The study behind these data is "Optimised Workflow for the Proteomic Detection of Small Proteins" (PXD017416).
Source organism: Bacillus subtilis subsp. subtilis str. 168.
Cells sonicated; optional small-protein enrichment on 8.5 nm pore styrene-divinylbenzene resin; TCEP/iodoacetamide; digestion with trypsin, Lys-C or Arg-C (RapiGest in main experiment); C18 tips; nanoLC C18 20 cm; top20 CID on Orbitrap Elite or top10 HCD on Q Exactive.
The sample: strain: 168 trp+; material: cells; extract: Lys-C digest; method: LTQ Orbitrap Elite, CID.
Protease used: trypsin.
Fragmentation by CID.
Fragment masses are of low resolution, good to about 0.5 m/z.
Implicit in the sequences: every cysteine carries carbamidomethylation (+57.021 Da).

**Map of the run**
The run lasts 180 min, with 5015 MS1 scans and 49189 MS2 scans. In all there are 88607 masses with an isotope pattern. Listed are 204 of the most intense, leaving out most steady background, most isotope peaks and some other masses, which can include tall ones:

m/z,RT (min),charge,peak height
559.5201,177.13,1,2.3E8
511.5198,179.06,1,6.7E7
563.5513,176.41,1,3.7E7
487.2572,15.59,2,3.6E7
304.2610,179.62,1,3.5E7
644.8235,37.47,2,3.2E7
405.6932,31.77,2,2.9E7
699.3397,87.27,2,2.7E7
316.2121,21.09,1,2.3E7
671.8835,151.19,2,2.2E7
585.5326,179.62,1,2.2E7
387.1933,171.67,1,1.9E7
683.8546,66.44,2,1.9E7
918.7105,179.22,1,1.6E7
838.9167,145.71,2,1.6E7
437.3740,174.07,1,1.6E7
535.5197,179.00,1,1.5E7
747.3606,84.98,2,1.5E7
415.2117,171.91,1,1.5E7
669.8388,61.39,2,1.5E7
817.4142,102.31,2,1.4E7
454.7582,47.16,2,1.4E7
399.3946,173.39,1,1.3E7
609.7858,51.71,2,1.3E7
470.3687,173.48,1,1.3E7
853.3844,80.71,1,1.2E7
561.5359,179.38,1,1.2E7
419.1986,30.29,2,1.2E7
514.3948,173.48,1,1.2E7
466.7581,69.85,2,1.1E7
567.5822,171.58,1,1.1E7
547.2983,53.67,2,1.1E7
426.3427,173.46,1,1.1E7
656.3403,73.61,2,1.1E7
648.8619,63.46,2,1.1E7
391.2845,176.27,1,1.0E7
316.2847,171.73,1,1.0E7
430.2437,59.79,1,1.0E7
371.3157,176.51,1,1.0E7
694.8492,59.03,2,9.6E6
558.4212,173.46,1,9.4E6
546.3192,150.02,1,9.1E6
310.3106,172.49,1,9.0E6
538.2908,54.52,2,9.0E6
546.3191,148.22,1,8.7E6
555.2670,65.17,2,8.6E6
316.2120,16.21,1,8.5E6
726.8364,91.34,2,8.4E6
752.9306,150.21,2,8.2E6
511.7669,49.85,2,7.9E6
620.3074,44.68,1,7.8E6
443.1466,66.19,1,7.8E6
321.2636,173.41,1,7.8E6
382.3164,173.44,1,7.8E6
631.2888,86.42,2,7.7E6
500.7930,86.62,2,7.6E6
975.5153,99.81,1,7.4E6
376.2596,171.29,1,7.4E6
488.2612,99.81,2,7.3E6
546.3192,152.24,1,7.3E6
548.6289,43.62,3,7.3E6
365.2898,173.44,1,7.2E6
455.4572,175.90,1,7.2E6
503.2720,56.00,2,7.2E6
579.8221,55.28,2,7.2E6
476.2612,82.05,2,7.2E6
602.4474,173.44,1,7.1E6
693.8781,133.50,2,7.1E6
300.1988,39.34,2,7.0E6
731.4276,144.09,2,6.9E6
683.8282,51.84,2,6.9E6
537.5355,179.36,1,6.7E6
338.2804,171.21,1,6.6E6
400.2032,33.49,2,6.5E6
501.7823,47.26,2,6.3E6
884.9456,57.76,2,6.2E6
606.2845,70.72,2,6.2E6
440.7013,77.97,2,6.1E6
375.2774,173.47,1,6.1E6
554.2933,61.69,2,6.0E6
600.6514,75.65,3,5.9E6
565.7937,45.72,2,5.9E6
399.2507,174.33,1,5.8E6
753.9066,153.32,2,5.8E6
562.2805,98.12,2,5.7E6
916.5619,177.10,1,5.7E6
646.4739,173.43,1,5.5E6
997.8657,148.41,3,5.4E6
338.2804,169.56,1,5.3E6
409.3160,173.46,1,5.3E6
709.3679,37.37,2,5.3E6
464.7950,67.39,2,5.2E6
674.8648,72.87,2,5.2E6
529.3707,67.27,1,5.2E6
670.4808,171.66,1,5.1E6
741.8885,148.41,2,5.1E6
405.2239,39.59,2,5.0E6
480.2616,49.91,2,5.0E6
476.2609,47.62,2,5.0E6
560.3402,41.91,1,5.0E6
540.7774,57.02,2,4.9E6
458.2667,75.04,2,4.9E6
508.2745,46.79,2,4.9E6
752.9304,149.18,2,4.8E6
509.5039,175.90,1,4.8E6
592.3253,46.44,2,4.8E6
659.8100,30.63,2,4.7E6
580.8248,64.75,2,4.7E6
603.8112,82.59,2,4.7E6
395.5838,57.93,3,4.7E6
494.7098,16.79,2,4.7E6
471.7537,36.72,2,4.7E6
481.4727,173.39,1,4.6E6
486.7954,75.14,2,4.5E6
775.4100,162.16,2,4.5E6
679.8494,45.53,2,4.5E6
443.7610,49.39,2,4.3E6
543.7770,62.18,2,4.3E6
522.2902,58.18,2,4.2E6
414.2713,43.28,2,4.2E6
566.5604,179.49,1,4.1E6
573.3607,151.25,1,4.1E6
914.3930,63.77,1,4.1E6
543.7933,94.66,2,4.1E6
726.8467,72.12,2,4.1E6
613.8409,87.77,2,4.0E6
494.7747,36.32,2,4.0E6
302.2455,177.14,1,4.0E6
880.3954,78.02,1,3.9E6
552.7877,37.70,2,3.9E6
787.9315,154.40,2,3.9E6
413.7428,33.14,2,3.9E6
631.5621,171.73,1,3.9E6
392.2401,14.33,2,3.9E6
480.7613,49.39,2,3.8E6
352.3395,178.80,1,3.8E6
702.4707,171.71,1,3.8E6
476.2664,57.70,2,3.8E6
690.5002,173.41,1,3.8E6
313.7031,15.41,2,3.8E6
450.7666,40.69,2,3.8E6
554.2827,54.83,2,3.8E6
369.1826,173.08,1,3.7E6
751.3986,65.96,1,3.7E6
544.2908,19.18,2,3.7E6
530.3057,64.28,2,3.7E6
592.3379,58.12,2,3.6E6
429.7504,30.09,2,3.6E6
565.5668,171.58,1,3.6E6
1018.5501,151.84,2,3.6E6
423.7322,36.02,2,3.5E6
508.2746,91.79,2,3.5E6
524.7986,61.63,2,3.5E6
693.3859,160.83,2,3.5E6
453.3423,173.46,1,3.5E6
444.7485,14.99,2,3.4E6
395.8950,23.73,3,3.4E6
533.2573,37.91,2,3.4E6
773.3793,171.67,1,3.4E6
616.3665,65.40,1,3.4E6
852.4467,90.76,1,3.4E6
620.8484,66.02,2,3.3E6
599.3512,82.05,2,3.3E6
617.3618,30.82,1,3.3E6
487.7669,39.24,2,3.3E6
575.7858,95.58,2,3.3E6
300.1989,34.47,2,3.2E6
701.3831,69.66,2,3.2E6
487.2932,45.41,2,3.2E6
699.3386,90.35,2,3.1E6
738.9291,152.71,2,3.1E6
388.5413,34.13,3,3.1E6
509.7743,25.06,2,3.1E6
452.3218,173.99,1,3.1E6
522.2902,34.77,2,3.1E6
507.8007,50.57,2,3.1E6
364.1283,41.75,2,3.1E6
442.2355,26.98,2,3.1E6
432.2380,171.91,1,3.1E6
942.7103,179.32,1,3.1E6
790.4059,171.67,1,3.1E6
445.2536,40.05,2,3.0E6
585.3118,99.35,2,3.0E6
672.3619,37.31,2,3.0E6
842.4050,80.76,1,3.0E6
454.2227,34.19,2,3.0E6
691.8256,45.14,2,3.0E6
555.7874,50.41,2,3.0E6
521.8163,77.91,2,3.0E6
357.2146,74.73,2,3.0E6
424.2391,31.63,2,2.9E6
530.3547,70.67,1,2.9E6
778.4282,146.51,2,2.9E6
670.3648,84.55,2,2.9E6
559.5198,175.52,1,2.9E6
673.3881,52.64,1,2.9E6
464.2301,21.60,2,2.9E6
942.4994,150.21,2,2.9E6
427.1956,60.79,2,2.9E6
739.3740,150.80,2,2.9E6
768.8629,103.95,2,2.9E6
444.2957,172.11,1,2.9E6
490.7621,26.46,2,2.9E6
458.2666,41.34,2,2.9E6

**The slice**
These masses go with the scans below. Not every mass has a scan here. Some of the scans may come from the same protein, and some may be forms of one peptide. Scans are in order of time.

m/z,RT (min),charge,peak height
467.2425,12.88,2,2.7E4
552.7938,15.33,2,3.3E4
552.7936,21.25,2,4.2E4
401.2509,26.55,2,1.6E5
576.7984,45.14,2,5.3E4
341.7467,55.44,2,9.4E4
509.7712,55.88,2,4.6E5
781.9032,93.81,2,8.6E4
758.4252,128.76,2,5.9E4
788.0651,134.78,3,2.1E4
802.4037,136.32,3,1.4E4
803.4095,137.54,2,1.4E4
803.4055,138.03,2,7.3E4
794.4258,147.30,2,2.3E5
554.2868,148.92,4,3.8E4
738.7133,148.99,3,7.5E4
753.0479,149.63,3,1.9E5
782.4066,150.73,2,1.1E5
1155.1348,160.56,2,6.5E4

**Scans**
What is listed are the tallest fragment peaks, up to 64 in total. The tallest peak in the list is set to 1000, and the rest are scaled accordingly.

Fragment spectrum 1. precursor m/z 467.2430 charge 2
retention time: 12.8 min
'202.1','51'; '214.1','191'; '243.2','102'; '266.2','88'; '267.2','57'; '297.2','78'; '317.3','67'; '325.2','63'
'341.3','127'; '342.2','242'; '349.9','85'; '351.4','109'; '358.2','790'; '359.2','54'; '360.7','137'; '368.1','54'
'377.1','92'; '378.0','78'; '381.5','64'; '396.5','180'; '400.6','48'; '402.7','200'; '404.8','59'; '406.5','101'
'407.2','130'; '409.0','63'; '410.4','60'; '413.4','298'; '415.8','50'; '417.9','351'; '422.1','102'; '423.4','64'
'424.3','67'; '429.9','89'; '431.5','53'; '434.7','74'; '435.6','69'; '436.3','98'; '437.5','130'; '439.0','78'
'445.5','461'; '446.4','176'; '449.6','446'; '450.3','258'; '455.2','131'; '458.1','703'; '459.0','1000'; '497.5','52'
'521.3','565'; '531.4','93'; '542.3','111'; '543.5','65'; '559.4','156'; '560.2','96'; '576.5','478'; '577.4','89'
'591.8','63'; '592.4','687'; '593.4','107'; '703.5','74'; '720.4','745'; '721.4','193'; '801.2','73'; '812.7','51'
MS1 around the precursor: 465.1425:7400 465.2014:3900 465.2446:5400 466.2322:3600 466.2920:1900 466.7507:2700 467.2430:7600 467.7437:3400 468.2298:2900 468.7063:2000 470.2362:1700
Interpreted peaks:
358.2 → y3
521.3 → y4
592.4 → y5
720.4 → y6
360.7 → y6^2
417.9 → y7^2
214.1 → b2
342.2 → b3
413.4 → b4
576.5 → b5
243.2 → y2-18
341.3 → y3-17
703.5 → y6-17
325.2 → b3-17
559.4 → b5-17
458.1 → prec-18^2
359.2 → y3+i
577.4 → b5+i
593.4 → y5+i
721.4 → y6+i
Best hit: VNQAYPNK (prob. 99%)
Source protein: Uncharacterized phosphatase PhoE (phoE, O07617)

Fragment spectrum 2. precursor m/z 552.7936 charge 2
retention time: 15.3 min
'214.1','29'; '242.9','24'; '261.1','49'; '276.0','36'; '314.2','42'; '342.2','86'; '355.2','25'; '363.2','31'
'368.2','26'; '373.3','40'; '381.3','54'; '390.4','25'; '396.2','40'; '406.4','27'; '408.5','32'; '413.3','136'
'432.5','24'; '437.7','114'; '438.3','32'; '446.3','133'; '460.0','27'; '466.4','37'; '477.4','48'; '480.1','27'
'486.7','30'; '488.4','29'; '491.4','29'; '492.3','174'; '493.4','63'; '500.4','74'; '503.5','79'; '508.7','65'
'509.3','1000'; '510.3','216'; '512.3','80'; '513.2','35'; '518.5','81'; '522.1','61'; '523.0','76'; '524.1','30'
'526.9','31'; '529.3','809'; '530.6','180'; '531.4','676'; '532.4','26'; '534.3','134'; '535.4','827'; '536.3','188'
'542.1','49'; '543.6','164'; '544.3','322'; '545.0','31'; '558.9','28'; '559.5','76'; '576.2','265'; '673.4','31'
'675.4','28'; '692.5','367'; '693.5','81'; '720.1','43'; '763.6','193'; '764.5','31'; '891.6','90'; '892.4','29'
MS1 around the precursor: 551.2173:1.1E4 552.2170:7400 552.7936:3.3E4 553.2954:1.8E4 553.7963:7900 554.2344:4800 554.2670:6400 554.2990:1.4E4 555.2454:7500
Against scan 1, this peptide measures about 171.10 Da heavier. Recurring here: scan 1's b2, b3, b4 and b5. Moved by the same mass, divided by the ion's charge: scan 1's y3 to 529.3 (y4 here), y4 to 692.5 (y5 here), y5 to 763.6 (y6 here), y6 to 891.6 (y7 here), y6^2 to 446.3 (y7^2 here).
Interpreted peaks:
529.3 → y4
692.5 → y5
763.6 → y6
891.6 → y7
446.3 → y7^2
214.1 → b2
342.2 → b3
413.3 → b4
576.2 → b5
673.4 → b6
675.4 → y5-17
396.2 → b4-17
314.2 → a3
543.6 → prec-18^2
693.5 → y5+i
764.5 → y6+i
892.4 → y7+i
Best hit: VNQAYPNK(carb)K (prob. 70%); or VNQAYPNKK(carb) (prob. 15%)
Source protein: Uncharacterized phosphatase PhoE (phoE, O07617)

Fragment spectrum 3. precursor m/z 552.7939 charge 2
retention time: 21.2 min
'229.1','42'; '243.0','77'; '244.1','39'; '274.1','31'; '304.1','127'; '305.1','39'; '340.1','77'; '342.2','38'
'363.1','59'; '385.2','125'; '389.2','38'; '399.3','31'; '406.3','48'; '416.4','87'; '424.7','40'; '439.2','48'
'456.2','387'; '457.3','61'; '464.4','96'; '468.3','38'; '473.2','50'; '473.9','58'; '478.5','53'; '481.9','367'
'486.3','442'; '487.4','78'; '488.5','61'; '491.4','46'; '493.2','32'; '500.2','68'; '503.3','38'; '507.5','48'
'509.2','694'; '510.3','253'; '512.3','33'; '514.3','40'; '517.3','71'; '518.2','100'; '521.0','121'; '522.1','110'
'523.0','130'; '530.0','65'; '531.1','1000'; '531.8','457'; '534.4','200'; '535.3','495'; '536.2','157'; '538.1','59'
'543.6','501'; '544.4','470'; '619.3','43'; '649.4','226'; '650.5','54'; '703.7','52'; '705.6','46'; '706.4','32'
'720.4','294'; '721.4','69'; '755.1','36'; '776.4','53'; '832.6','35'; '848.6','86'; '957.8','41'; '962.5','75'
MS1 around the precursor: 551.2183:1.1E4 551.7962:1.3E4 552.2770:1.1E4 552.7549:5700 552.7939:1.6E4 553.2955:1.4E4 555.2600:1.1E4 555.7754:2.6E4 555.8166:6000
Interpreted peaks:
389.2 → y3
486.3 → y4
649.4 → y5
720.4 → y6
848.6 → y7
962.5 → y8
481.9 → y8^2
385.2 → b3
456.2 → b4
619.3 → b5
468.3 → y4-18
439.2 → b4-17
229.1 → a2
543.6 → prec-18^2
457.3 → b4+i
487.4 → y4+i
650.5 → y5+i
721.4 → y6+i
Best hit: (carb)-VNQAYPNKK (prob. 90%)
Source protein: Uncharacterized phosphatase PhoE (phoE, O07617)

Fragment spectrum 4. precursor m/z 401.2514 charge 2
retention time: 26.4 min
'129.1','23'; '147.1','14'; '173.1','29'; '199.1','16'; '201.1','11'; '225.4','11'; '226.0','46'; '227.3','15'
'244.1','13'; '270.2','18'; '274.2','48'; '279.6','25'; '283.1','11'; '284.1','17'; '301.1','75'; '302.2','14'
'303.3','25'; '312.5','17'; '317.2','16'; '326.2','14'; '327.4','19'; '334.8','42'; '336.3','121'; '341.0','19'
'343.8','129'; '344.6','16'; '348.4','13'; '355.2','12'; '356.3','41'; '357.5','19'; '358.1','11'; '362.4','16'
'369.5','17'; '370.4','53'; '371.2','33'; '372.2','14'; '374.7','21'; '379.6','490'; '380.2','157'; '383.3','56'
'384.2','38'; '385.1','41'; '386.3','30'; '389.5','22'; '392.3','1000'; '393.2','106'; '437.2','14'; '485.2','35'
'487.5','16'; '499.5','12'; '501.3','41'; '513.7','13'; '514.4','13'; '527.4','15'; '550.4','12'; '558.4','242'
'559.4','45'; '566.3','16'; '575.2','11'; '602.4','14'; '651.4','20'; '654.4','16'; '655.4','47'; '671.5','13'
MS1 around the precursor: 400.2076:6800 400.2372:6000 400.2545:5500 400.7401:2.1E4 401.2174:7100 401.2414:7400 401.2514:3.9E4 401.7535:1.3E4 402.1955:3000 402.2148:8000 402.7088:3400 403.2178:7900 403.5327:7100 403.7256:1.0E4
Interpreted peaks:
303.3 → y2
501.3 → y4
558.4 → y5
279.6 → y5^2
336.3 → y6^2
301.1 → b3
655.4 → b6
129.1 → y1-18
226.0 → b2-18
392.3 → prec-18^2
559.4 → y5+i
Best hit: (carb)-SIGVVRK (prob. 90%)
Source protein: Putative transition state regulator Abh (abh, P39758)

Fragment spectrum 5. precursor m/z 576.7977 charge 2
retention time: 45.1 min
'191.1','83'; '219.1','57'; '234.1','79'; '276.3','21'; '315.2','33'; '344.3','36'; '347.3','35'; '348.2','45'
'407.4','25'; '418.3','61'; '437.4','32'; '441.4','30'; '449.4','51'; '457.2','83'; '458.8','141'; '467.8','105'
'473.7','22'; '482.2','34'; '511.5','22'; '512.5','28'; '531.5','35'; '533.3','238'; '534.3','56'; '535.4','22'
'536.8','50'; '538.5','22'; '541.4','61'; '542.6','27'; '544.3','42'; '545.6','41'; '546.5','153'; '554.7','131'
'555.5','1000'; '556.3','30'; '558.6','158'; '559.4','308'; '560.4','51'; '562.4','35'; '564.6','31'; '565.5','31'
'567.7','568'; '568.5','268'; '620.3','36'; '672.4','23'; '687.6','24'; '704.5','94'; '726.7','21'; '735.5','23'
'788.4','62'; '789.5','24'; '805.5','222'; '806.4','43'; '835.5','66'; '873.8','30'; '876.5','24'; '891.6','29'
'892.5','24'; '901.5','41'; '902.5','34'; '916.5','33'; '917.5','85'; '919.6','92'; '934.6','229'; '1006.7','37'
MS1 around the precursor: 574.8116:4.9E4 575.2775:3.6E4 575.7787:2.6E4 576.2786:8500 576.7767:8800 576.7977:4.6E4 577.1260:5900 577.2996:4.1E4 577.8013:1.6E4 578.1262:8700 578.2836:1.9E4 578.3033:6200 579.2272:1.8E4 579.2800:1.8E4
Interpreted peaks:
234.1 → y2
347.3 → y3
418.3 → y4
533.3 → y5
704.5 → y6
805.5 → y7
934.6 → y8
467.8 → y8^2
219.1 → b2
348.2 → b3
449.4 → b4
620.3 → b5
735.5 → b6
919.6 → b8
1006.7 → b9
916.5 → y8-18
917.5 → y8-17
458.8 → y8-18^2
901.5 → b8-18
191.1 → a2
567.7 → prec-18^2
534.3 → y5+i
Best hit: AFETK(carb)DAISK (prob. 90%)
Source protein: Deoxyribose-phosphate aldolase (deoC, P39121)

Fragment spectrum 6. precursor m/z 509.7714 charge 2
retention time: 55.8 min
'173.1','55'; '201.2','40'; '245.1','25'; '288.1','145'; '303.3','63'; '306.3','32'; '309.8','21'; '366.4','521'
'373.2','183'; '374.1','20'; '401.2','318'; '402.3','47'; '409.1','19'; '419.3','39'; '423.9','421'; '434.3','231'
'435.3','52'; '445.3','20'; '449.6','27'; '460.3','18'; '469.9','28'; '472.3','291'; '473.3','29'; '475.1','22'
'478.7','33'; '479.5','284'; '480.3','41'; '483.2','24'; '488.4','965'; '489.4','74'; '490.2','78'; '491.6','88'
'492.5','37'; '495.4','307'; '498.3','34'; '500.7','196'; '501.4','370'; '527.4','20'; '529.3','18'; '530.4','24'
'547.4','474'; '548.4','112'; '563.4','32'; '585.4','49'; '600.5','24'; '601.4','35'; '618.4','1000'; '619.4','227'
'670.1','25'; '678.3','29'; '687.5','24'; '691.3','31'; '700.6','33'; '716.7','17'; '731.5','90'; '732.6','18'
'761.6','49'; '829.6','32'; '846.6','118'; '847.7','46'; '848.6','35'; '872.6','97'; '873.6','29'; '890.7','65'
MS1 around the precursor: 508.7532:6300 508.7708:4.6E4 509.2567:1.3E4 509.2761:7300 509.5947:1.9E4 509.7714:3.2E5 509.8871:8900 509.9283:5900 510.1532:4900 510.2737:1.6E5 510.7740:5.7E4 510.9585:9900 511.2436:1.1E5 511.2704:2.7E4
Interpreted peaks:
303.3 → y2
434.3 → y3
547.4 → y4
618.4 → y5
309.8 → y5^2
731.5 → y6
366.4 → y6^2
846.6 → y7
423.9 → y7^2
173.1 → b1
288.1 → b2
401.2 → b3
472.3 → b4
585.4 → b5
872.6 → b7
530.4 → y4-17
601.4 → y5-17
373.2 → a3
500.7 → prec-18^2
402.3 → b3+i
435.3 → y3+i
473.3 → b4+i
548.4 → y4+i
619.4 → y5+i
732.6 → y6+i
847.7 → y7+i
873.6 → b7+i
Best hit: (carb)-EDIALMRK (prob. 90%)
Source protein: Deoxyribose-phosphate aldolase (deoC, P39121)

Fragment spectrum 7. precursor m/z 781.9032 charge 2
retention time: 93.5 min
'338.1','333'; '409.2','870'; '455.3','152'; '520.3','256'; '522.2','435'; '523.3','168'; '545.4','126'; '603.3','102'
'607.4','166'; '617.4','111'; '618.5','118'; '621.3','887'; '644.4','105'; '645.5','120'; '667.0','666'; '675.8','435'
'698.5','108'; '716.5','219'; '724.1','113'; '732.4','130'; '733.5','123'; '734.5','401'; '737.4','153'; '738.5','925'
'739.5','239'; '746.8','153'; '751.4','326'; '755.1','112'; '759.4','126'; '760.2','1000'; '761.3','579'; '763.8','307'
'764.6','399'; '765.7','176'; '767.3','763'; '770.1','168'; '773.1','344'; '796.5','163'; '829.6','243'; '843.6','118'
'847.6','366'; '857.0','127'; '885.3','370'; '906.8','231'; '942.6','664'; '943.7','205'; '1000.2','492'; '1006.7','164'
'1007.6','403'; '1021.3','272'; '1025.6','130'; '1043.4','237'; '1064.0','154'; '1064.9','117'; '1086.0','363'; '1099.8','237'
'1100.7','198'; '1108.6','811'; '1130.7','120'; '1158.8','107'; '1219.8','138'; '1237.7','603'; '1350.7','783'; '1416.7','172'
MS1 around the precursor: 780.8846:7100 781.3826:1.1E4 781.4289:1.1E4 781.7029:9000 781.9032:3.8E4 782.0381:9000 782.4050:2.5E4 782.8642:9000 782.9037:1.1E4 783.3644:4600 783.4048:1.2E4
Interpreted peaks:
520.3 → y4
621.3 → y5
734.5 → y6
847.6 → y7
1007.6 → y8
1108.6 → y9
1237.7 → y10
1350.7 → y11
675.8 → y11^2
732.4 → y12^2
455.3 → b4
716.5 → b6
829.6 → b7
942.6 → b8
1158.8 → b10
1416.7 → b12
603.3 → y5-18
698.5 → b6-18
1025.6 → b9-18
1130.7 → a10
773.1 → prec-18^2
943.7 → b8+i
Best hit: VIIETCLLTDEEK (prob. 99%)
Source protein: Deoxyribose-phosphate aldolase (deoC, P39121)

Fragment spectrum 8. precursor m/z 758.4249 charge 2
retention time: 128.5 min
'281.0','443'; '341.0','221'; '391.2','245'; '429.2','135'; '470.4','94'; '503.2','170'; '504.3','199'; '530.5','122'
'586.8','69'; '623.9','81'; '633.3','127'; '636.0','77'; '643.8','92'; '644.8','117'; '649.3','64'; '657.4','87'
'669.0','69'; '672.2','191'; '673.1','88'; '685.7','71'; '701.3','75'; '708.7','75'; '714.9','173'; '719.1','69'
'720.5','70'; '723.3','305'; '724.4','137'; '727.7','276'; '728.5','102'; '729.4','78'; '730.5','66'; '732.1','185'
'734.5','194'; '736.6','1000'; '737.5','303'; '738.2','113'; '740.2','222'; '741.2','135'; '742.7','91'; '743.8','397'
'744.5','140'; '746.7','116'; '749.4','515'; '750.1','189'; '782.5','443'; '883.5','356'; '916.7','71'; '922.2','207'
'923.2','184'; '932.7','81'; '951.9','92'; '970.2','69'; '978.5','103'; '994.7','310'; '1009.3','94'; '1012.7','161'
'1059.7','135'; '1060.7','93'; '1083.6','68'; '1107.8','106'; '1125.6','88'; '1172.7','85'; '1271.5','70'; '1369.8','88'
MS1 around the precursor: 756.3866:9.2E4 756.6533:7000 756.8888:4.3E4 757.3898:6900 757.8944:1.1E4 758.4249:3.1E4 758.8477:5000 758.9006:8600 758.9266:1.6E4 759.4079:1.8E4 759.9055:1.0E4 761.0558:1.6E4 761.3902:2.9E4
Interpreted peaks:
470.4 → y4
782.5 → y7
883.5 → y8
1012.7 → y9
644.8 → y11^2
701.3 → y12^2
391.2 → b3
504.3 → b4
633.3 → b5
734.5 → b6
1369.8 → b12
636.0 → y11-18^2
1125.6 → b10-18 or y10
749.4 → prec-18^2
Best hit: (carb)-AIYIETPTNPLLK (prob. 90%)
Source protein: Cystathionine gamma-lyase (mccB, O05394)

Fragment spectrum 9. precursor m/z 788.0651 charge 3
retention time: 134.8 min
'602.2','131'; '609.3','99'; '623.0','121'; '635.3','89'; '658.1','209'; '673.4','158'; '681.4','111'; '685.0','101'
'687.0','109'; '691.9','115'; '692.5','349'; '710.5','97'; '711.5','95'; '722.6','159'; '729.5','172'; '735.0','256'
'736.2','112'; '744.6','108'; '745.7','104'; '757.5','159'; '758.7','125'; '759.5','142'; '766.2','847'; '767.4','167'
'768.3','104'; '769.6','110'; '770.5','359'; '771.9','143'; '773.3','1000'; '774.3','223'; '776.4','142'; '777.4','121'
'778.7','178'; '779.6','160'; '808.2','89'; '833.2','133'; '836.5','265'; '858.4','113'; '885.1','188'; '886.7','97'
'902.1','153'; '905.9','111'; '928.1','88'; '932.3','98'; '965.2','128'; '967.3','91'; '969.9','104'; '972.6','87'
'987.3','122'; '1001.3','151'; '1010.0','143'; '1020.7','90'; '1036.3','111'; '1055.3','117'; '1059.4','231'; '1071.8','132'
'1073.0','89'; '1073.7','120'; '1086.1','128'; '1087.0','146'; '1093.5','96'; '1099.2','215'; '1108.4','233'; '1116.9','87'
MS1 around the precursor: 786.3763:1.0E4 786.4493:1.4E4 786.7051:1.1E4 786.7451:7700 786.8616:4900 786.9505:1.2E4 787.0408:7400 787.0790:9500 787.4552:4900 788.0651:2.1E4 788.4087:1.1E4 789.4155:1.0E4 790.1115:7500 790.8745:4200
Interpreted peaks:
673.4 → y7
623.0 → y13^2
687.0 → y15^2
722.6 → y16^2
902.1 → y19^2
681.4 → b13^2
766.2 → b15^2
836.5 → y18^2 or b17-18^2
Best hit: EDVDTMVEAGASRIGASAGVSIVK (prob. 98%)
Source protein: Deoxyribose-phosphate aldolase (deoC, P39121)

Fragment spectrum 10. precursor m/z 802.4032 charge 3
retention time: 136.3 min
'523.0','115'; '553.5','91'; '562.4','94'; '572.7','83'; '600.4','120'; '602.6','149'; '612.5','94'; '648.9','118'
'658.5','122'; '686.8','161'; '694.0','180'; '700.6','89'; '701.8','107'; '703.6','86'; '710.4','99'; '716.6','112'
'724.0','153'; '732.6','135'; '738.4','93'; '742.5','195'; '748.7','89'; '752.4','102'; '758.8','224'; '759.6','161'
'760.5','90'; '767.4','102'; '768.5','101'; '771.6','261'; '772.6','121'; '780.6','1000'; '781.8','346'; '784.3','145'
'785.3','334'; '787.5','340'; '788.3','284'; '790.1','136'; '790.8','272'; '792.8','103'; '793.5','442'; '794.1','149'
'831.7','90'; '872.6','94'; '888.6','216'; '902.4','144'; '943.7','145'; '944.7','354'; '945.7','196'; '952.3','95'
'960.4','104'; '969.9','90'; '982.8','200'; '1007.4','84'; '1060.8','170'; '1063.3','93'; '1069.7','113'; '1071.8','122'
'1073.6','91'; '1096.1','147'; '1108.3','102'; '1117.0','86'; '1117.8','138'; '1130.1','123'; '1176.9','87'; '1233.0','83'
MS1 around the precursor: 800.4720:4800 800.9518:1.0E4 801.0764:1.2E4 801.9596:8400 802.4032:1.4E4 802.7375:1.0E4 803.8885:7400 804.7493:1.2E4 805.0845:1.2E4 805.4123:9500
Interpreted peaks:
602.6 → y6
831.7 → y9
888.6 → y10
658.5 → y14^2
686.8 → y15^2
1117.0 → y23^2
1130.1 → b23^2
902.4 → b18^2 or y19^2
Best hit: (carb)-EDVDTMVEAGASRIGASAGVSIVK (prob. 35%)
Source protein: Deoxyribose-phosphate aldolase (deoC, P39121), if the peptide is right

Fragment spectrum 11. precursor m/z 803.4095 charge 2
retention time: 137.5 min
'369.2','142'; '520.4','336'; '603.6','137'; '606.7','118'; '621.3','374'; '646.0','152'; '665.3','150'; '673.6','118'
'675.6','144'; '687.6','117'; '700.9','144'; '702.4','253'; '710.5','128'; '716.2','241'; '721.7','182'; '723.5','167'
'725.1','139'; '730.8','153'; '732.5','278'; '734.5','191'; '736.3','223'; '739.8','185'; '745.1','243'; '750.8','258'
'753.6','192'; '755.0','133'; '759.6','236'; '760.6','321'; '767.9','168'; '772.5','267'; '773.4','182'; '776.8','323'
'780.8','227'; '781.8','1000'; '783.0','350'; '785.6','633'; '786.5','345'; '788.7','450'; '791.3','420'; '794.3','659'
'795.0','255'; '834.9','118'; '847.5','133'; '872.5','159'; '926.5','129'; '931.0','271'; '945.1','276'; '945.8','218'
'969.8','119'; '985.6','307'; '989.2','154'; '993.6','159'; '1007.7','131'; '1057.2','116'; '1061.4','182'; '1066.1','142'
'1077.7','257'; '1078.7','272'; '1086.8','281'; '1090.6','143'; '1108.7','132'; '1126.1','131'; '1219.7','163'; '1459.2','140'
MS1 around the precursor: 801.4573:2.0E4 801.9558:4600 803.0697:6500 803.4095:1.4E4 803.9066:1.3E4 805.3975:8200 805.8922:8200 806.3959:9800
Relative to scan 7, this peptide measures about 43.01 Da heavier. The peaks in common include scan 7's y4, y5, y6, y7, y8, y9 and y12^2. Shifted by that mass: that scan's b6 to 759.6, b7 to 872.5, b8 to 985.6.
Interpreted peaks:
520.4 → y4
621.3 → y5
734.5 → y6
847.5 → y7
1007.7 → y8
1108.7 → y9
732.5 → y12^2
369.2 → b3
759.6 → b6
872.5 → b7
985.6 → b8
1086.8 → b9
1090.6 → y9-18
1219.7 → y10-18
794.3 → prec-18^2
Best hit: (carb)-VIIETCLLTDEEK (prob. 90%)
Source protein: Deoxyribose-phosphate aldolase (deoC, P39121)

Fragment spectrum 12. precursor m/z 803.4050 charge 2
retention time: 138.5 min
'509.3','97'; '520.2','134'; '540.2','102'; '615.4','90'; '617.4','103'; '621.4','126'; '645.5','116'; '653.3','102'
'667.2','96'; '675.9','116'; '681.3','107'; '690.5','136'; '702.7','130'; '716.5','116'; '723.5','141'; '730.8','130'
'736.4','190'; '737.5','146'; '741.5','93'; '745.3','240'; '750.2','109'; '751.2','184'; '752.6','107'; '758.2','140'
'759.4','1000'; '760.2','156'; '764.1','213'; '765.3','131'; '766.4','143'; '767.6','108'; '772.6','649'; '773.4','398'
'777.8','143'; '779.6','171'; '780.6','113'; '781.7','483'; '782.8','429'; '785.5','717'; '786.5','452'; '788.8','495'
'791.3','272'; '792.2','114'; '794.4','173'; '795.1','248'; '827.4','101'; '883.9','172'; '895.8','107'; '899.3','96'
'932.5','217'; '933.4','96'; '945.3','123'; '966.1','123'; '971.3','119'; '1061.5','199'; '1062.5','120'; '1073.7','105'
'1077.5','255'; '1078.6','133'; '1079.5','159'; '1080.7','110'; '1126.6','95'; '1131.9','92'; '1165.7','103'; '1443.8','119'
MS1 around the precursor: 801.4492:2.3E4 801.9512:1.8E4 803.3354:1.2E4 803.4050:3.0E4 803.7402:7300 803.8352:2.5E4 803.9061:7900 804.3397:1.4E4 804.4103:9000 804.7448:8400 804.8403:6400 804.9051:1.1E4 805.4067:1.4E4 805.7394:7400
Interpreted peaks: nothing assigned
Best hit: not identified

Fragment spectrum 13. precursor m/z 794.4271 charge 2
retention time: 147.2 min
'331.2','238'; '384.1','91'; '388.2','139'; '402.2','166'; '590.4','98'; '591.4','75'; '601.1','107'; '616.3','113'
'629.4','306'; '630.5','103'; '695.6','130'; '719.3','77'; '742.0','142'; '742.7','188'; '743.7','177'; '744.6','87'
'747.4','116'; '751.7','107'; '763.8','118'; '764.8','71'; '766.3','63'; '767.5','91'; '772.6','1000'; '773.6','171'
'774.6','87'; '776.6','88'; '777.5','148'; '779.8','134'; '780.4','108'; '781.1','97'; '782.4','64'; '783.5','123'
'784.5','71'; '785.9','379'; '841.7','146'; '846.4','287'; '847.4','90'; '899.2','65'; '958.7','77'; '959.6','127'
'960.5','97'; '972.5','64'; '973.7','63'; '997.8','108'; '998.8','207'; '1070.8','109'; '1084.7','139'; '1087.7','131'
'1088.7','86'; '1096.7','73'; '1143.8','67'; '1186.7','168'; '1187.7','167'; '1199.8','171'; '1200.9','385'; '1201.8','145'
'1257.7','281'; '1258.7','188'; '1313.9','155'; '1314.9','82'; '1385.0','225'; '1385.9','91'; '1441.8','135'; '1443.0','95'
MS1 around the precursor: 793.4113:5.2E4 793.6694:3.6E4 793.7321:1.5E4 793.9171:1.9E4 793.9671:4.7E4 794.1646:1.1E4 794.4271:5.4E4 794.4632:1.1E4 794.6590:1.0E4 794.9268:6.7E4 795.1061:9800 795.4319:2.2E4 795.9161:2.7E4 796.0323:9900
Interpreted peaks:
331.2 → y3
629.4 → y6
742.7 → y7
841.7 → y8
972.5 → y9
1087.7 → y10
616.3 → b6
747.4 → b7
846.4 → b8
959.6 → b9
1257.7 → b12
1441.8 → b14
384.1 → b4-18
719.3 → a7
402.2 → b4 or y4
1186.7 → y11 or b11
785.9 → prec-18^2
630.5 → y6+i
847.4 → b8+i
960.5 → b9+i
1088.7 → y10+i
1258.7 → b12+i
1443.0 → b14+i
Best hit: (carb)-GATEVDMVINIAALK (prob. 85%)
Source protein: Deoxyribose-phosphate aldolase (deoC, P39121)

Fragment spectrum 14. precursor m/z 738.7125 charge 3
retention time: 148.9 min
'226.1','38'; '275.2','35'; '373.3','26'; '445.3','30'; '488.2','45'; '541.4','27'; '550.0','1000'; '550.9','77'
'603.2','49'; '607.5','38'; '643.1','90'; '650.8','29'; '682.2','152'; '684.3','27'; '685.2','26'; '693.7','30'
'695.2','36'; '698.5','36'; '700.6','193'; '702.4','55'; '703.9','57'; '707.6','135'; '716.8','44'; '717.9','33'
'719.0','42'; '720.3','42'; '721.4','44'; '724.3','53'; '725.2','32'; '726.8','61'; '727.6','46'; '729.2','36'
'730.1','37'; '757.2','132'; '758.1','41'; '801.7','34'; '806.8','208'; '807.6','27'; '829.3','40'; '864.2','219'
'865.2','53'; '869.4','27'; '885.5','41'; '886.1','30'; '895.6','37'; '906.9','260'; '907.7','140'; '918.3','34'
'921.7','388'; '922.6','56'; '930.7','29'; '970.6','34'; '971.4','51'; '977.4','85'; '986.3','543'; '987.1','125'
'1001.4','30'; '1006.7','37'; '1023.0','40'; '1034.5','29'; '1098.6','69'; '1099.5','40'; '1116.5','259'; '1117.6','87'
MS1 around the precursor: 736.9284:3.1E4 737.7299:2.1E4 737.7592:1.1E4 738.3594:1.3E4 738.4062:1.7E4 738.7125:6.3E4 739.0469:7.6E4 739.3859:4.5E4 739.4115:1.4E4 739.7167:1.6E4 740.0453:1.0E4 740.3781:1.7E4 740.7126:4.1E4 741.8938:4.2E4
Interpreted peaks:
275.2 → y3
445.3 → y5
550.0 → y11^2
607.5 → y12^2
643.1 → y13^2
707.6 → y14^2
757.2 → y15^2
806.8 → y16^2
864.2 → y17^2
921.7 → y18^2
986.3 → y19^2
700.6 → y20^3
373.3 → b3
488.2 → b4
603.2 → b5
702.4 → b6
1001.4 → b9
1116.5 → b10
885.5 → b16^2
970.6 → b18^2
977.4 → y19-18^2 or y19-17^2
1117.6 → b10+i
Best hit: DKEDDVVEADIRGVVEAVAGK (prob. 90%); or DKEDDVVEADIRGVVEAAVGK (prob. 10%)
Source protein: Deoxyribose-phosphate aldolase (deoC, P39121)

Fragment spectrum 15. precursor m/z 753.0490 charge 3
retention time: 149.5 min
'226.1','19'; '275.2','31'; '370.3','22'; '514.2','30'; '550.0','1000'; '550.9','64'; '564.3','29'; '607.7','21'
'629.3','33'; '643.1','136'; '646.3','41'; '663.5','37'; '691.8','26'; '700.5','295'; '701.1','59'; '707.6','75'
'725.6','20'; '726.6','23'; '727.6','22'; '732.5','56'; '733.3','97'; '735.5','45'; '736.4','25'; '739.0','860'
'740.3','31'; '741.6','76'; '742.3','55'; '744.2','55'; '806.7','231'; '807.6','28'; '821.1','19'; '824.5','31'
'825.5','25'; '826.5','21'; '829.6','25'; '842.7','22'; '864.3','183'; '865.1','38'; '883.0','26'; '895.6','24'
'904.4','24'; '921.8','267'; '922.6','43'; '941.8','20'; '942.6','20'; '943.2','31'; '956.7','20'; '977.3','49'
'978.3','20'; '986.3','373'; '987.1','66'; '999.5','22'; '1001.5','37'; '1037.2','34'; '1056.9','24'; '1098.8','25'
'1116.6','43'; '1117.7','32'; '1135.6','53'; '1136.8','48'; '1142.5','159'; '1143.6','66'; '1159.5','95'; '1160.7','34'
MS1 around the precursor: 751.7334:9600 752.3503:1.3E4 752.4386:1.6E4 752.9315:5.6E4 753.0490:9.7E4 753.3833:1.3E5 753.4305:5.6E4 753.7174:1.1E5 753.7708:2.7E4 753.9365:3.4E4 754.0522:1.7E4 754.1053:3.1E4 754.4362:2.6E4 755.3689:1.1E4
Relative to scan 14, this peptide measures about 43.01 Da heavier. Recurring here: scan 14's y11^2, y13^2, y14^2, y16^2, y17^2, y18^2, y19^2 and y20^3. Moved by the same mass: scan 14's b5 to 646.3, b10 to 1159.5.
Interpreted peaks:
275.2 → y3
829.6 → y9
1098.8 → y11
550.0 → y11^2
643.1 → y13^2
707.6 → y14^2
806.7 → y16^2
864.3 → y17^2
921.8 → y18^2
986.3 → y19^2
700.5 → y20^3
646.3 → b5
1159.5 → b10
842.7 → b15^2
942.6 → b17^2
1142.5 → b10-17
1143.6 → b10-17+i
1160.7 → b10+i
Best hit: (carb)-DKEDDVVEADIRGVVEAVAGK (prob. 80%); or DK(carb)EDDVVEADIRGVVEAVAGK (prob. 5%)
Source protein: Deoxyribose-phosphate aldolase (deoC, P39121)

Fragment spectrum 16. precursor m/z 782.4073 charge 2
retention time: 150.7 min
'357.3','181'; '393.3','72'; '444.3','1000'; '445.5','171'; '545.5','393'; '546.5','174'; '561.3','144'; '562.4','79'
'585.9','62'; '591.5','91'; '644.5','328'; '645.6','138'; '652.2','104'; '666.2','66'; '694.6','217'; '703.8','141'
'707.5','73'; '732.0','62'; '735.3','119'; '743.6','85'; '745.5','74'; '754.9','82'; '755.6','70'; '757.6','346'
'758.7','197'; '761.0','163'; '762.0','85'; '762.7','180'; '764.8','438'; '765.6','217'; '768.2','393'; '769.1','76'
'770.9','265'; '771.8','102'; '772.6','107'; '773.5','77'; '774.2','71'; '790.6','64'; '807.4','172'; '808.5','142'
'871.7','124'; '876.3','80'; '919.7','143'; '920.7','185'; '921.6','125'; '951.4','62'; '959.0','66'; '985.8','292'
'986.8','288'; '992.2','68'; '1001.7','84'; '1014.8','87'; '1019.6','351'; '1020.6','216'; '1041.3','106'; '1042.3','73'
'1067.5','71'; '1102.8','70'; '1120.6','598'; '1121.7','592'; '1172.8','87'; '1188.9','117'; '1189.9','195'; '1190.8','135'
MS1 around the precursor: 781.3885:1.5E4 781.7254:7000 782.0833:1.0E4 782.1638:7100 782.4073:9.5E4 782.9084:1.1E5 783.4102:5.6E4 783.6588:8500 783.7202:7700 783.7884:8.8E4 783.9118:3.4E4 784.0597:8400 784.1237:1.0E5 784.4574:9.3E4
Interpreted peaks:
357.3 → y3
444.3 → y4
545.5 → y5
644.5 → y6
757.6 → y7
985.8 → y9
703.8 → y12^2
393.3 → b3
807.4 → b6
1019.6 → b8
1120.6 → b9
561.3 → b4-18
1001.7 → b8-18
445.5 → y4+i
546.5 → y5+i
645.6 → y6+i
758.7 → y7+i
1020.6 → b8+i
Best hit: (carb)-DFSWDIIVTSPLK (prob. 85%)
Source protein: Uncharacterized phosphatase PhoE (phoE, O07617)

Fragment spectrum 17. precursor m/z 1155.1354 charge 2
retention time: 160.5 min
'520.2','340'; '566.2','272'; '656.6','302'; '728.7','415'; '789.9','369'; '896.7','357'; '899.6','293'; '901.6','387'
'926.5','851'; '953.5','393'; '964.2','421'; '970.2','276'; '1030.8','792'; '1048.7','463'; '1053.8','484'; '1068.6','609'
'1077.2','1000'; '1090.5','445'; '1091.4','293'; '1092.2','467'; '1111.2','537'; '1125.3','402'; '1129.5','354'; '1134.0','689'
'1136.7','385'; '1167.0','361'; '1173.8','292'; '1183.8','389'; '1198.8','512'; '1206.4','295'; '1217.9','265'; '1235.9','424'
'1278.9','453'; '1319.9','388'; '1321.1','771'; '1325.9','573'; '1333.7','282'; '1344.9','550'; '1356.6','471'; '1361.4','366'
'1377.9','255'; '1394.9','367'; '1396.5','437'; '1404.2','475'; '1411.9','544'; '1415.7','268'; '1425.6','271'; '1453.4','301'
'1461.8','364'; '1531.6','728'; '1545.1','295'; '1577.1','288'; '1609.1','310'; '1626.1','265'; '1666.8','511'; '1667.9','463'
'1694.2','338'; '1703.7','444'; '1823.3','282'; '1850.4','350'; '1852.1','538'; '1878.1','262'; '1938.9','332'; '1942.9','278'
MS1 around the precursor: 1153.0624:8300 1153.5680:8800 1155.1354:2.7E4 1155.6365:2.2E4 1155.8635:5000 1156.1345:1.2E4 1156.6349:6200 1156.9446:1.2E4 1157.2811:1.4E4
Interpreted peaks:
901.6 → y8
1030.8 → y9
1626.1 → y15
1852.1 → y17
1938.9 → y18
970.2 → y18^2
1077.2 → y20^2
1053.8 → b10
Best hit: (carb)-ITLSPEGAQLLLEEIQAALKE (prob. 40%)
Source protein: Putative transition state regulator Abh (abh, P39758), if the peptide is right

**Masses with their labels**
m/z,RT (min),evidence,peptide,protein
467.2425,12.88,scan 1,VNQAYPNK,phoE
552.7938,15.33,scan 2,VNQAYPNK(carb)K (site uncertain),phoE
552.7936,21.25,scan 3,(carb)-VNQAYPNKK,phoE
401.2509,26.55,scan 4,(carb)-SIGVVRK,abh
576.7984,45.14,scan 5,AFETK(carb)DAISK,deoC
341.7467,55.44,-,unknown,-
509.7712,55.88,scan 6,(carb)-EDIALMRK,deoC
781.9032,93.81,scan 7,VIIETCLLTDEEK,deoC
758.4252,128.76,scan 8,(carb)-AIYIETPTNPLLK,mccB
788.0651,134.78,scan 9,EDVDTMVEAGASRIGASAGVSIVK,deoC
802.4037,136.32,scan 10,(carb)-EDVDTMVEAGASRIGASAGVSIVK (only a guess),"deoC, if the peptide is right"
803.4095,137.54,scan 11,(carb)-VIIETCLLTDEEK,deoC
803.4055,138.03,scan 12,unknown,-
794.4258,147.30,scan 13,(carb)-GATEVDMVINIAALK,deoC
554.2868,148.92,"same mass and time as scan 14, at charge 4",DKEDDVVEADIRGVVEAVAGK,deoC
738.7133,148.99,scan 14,DKEDDVVEADIRGVVEAVAGK,deoC
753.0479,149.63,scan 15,(carb)-DKEDDVVEADIRGVVEAVAGK (site uncertain),deoC
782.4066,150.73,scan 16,(carb)-DFSWDIIVTSPLK,phoE
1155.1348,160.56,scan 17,(carb)-ITLSPEGAQLLLEEIQAALKE (only a guess),"abh, if the peptide is right"

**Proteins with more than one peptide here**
- Scans 1, 2, 3 and 16: 3 peptides of Uncharacterized phosphatase PhoE (phoE, O07617). These scans cover residues 45-57 and 125-133 of its 193 residues.
- Scans 5, 6, 7, 9, 11, 13, 14 and 15: 6 peptides of Deoxyribose-phosphate aldolase (deoC, P39121). These scans cover residues 74-119, 124-136, 165-172 and 190-213 of its 223 residues. Scan 10 may belong here too.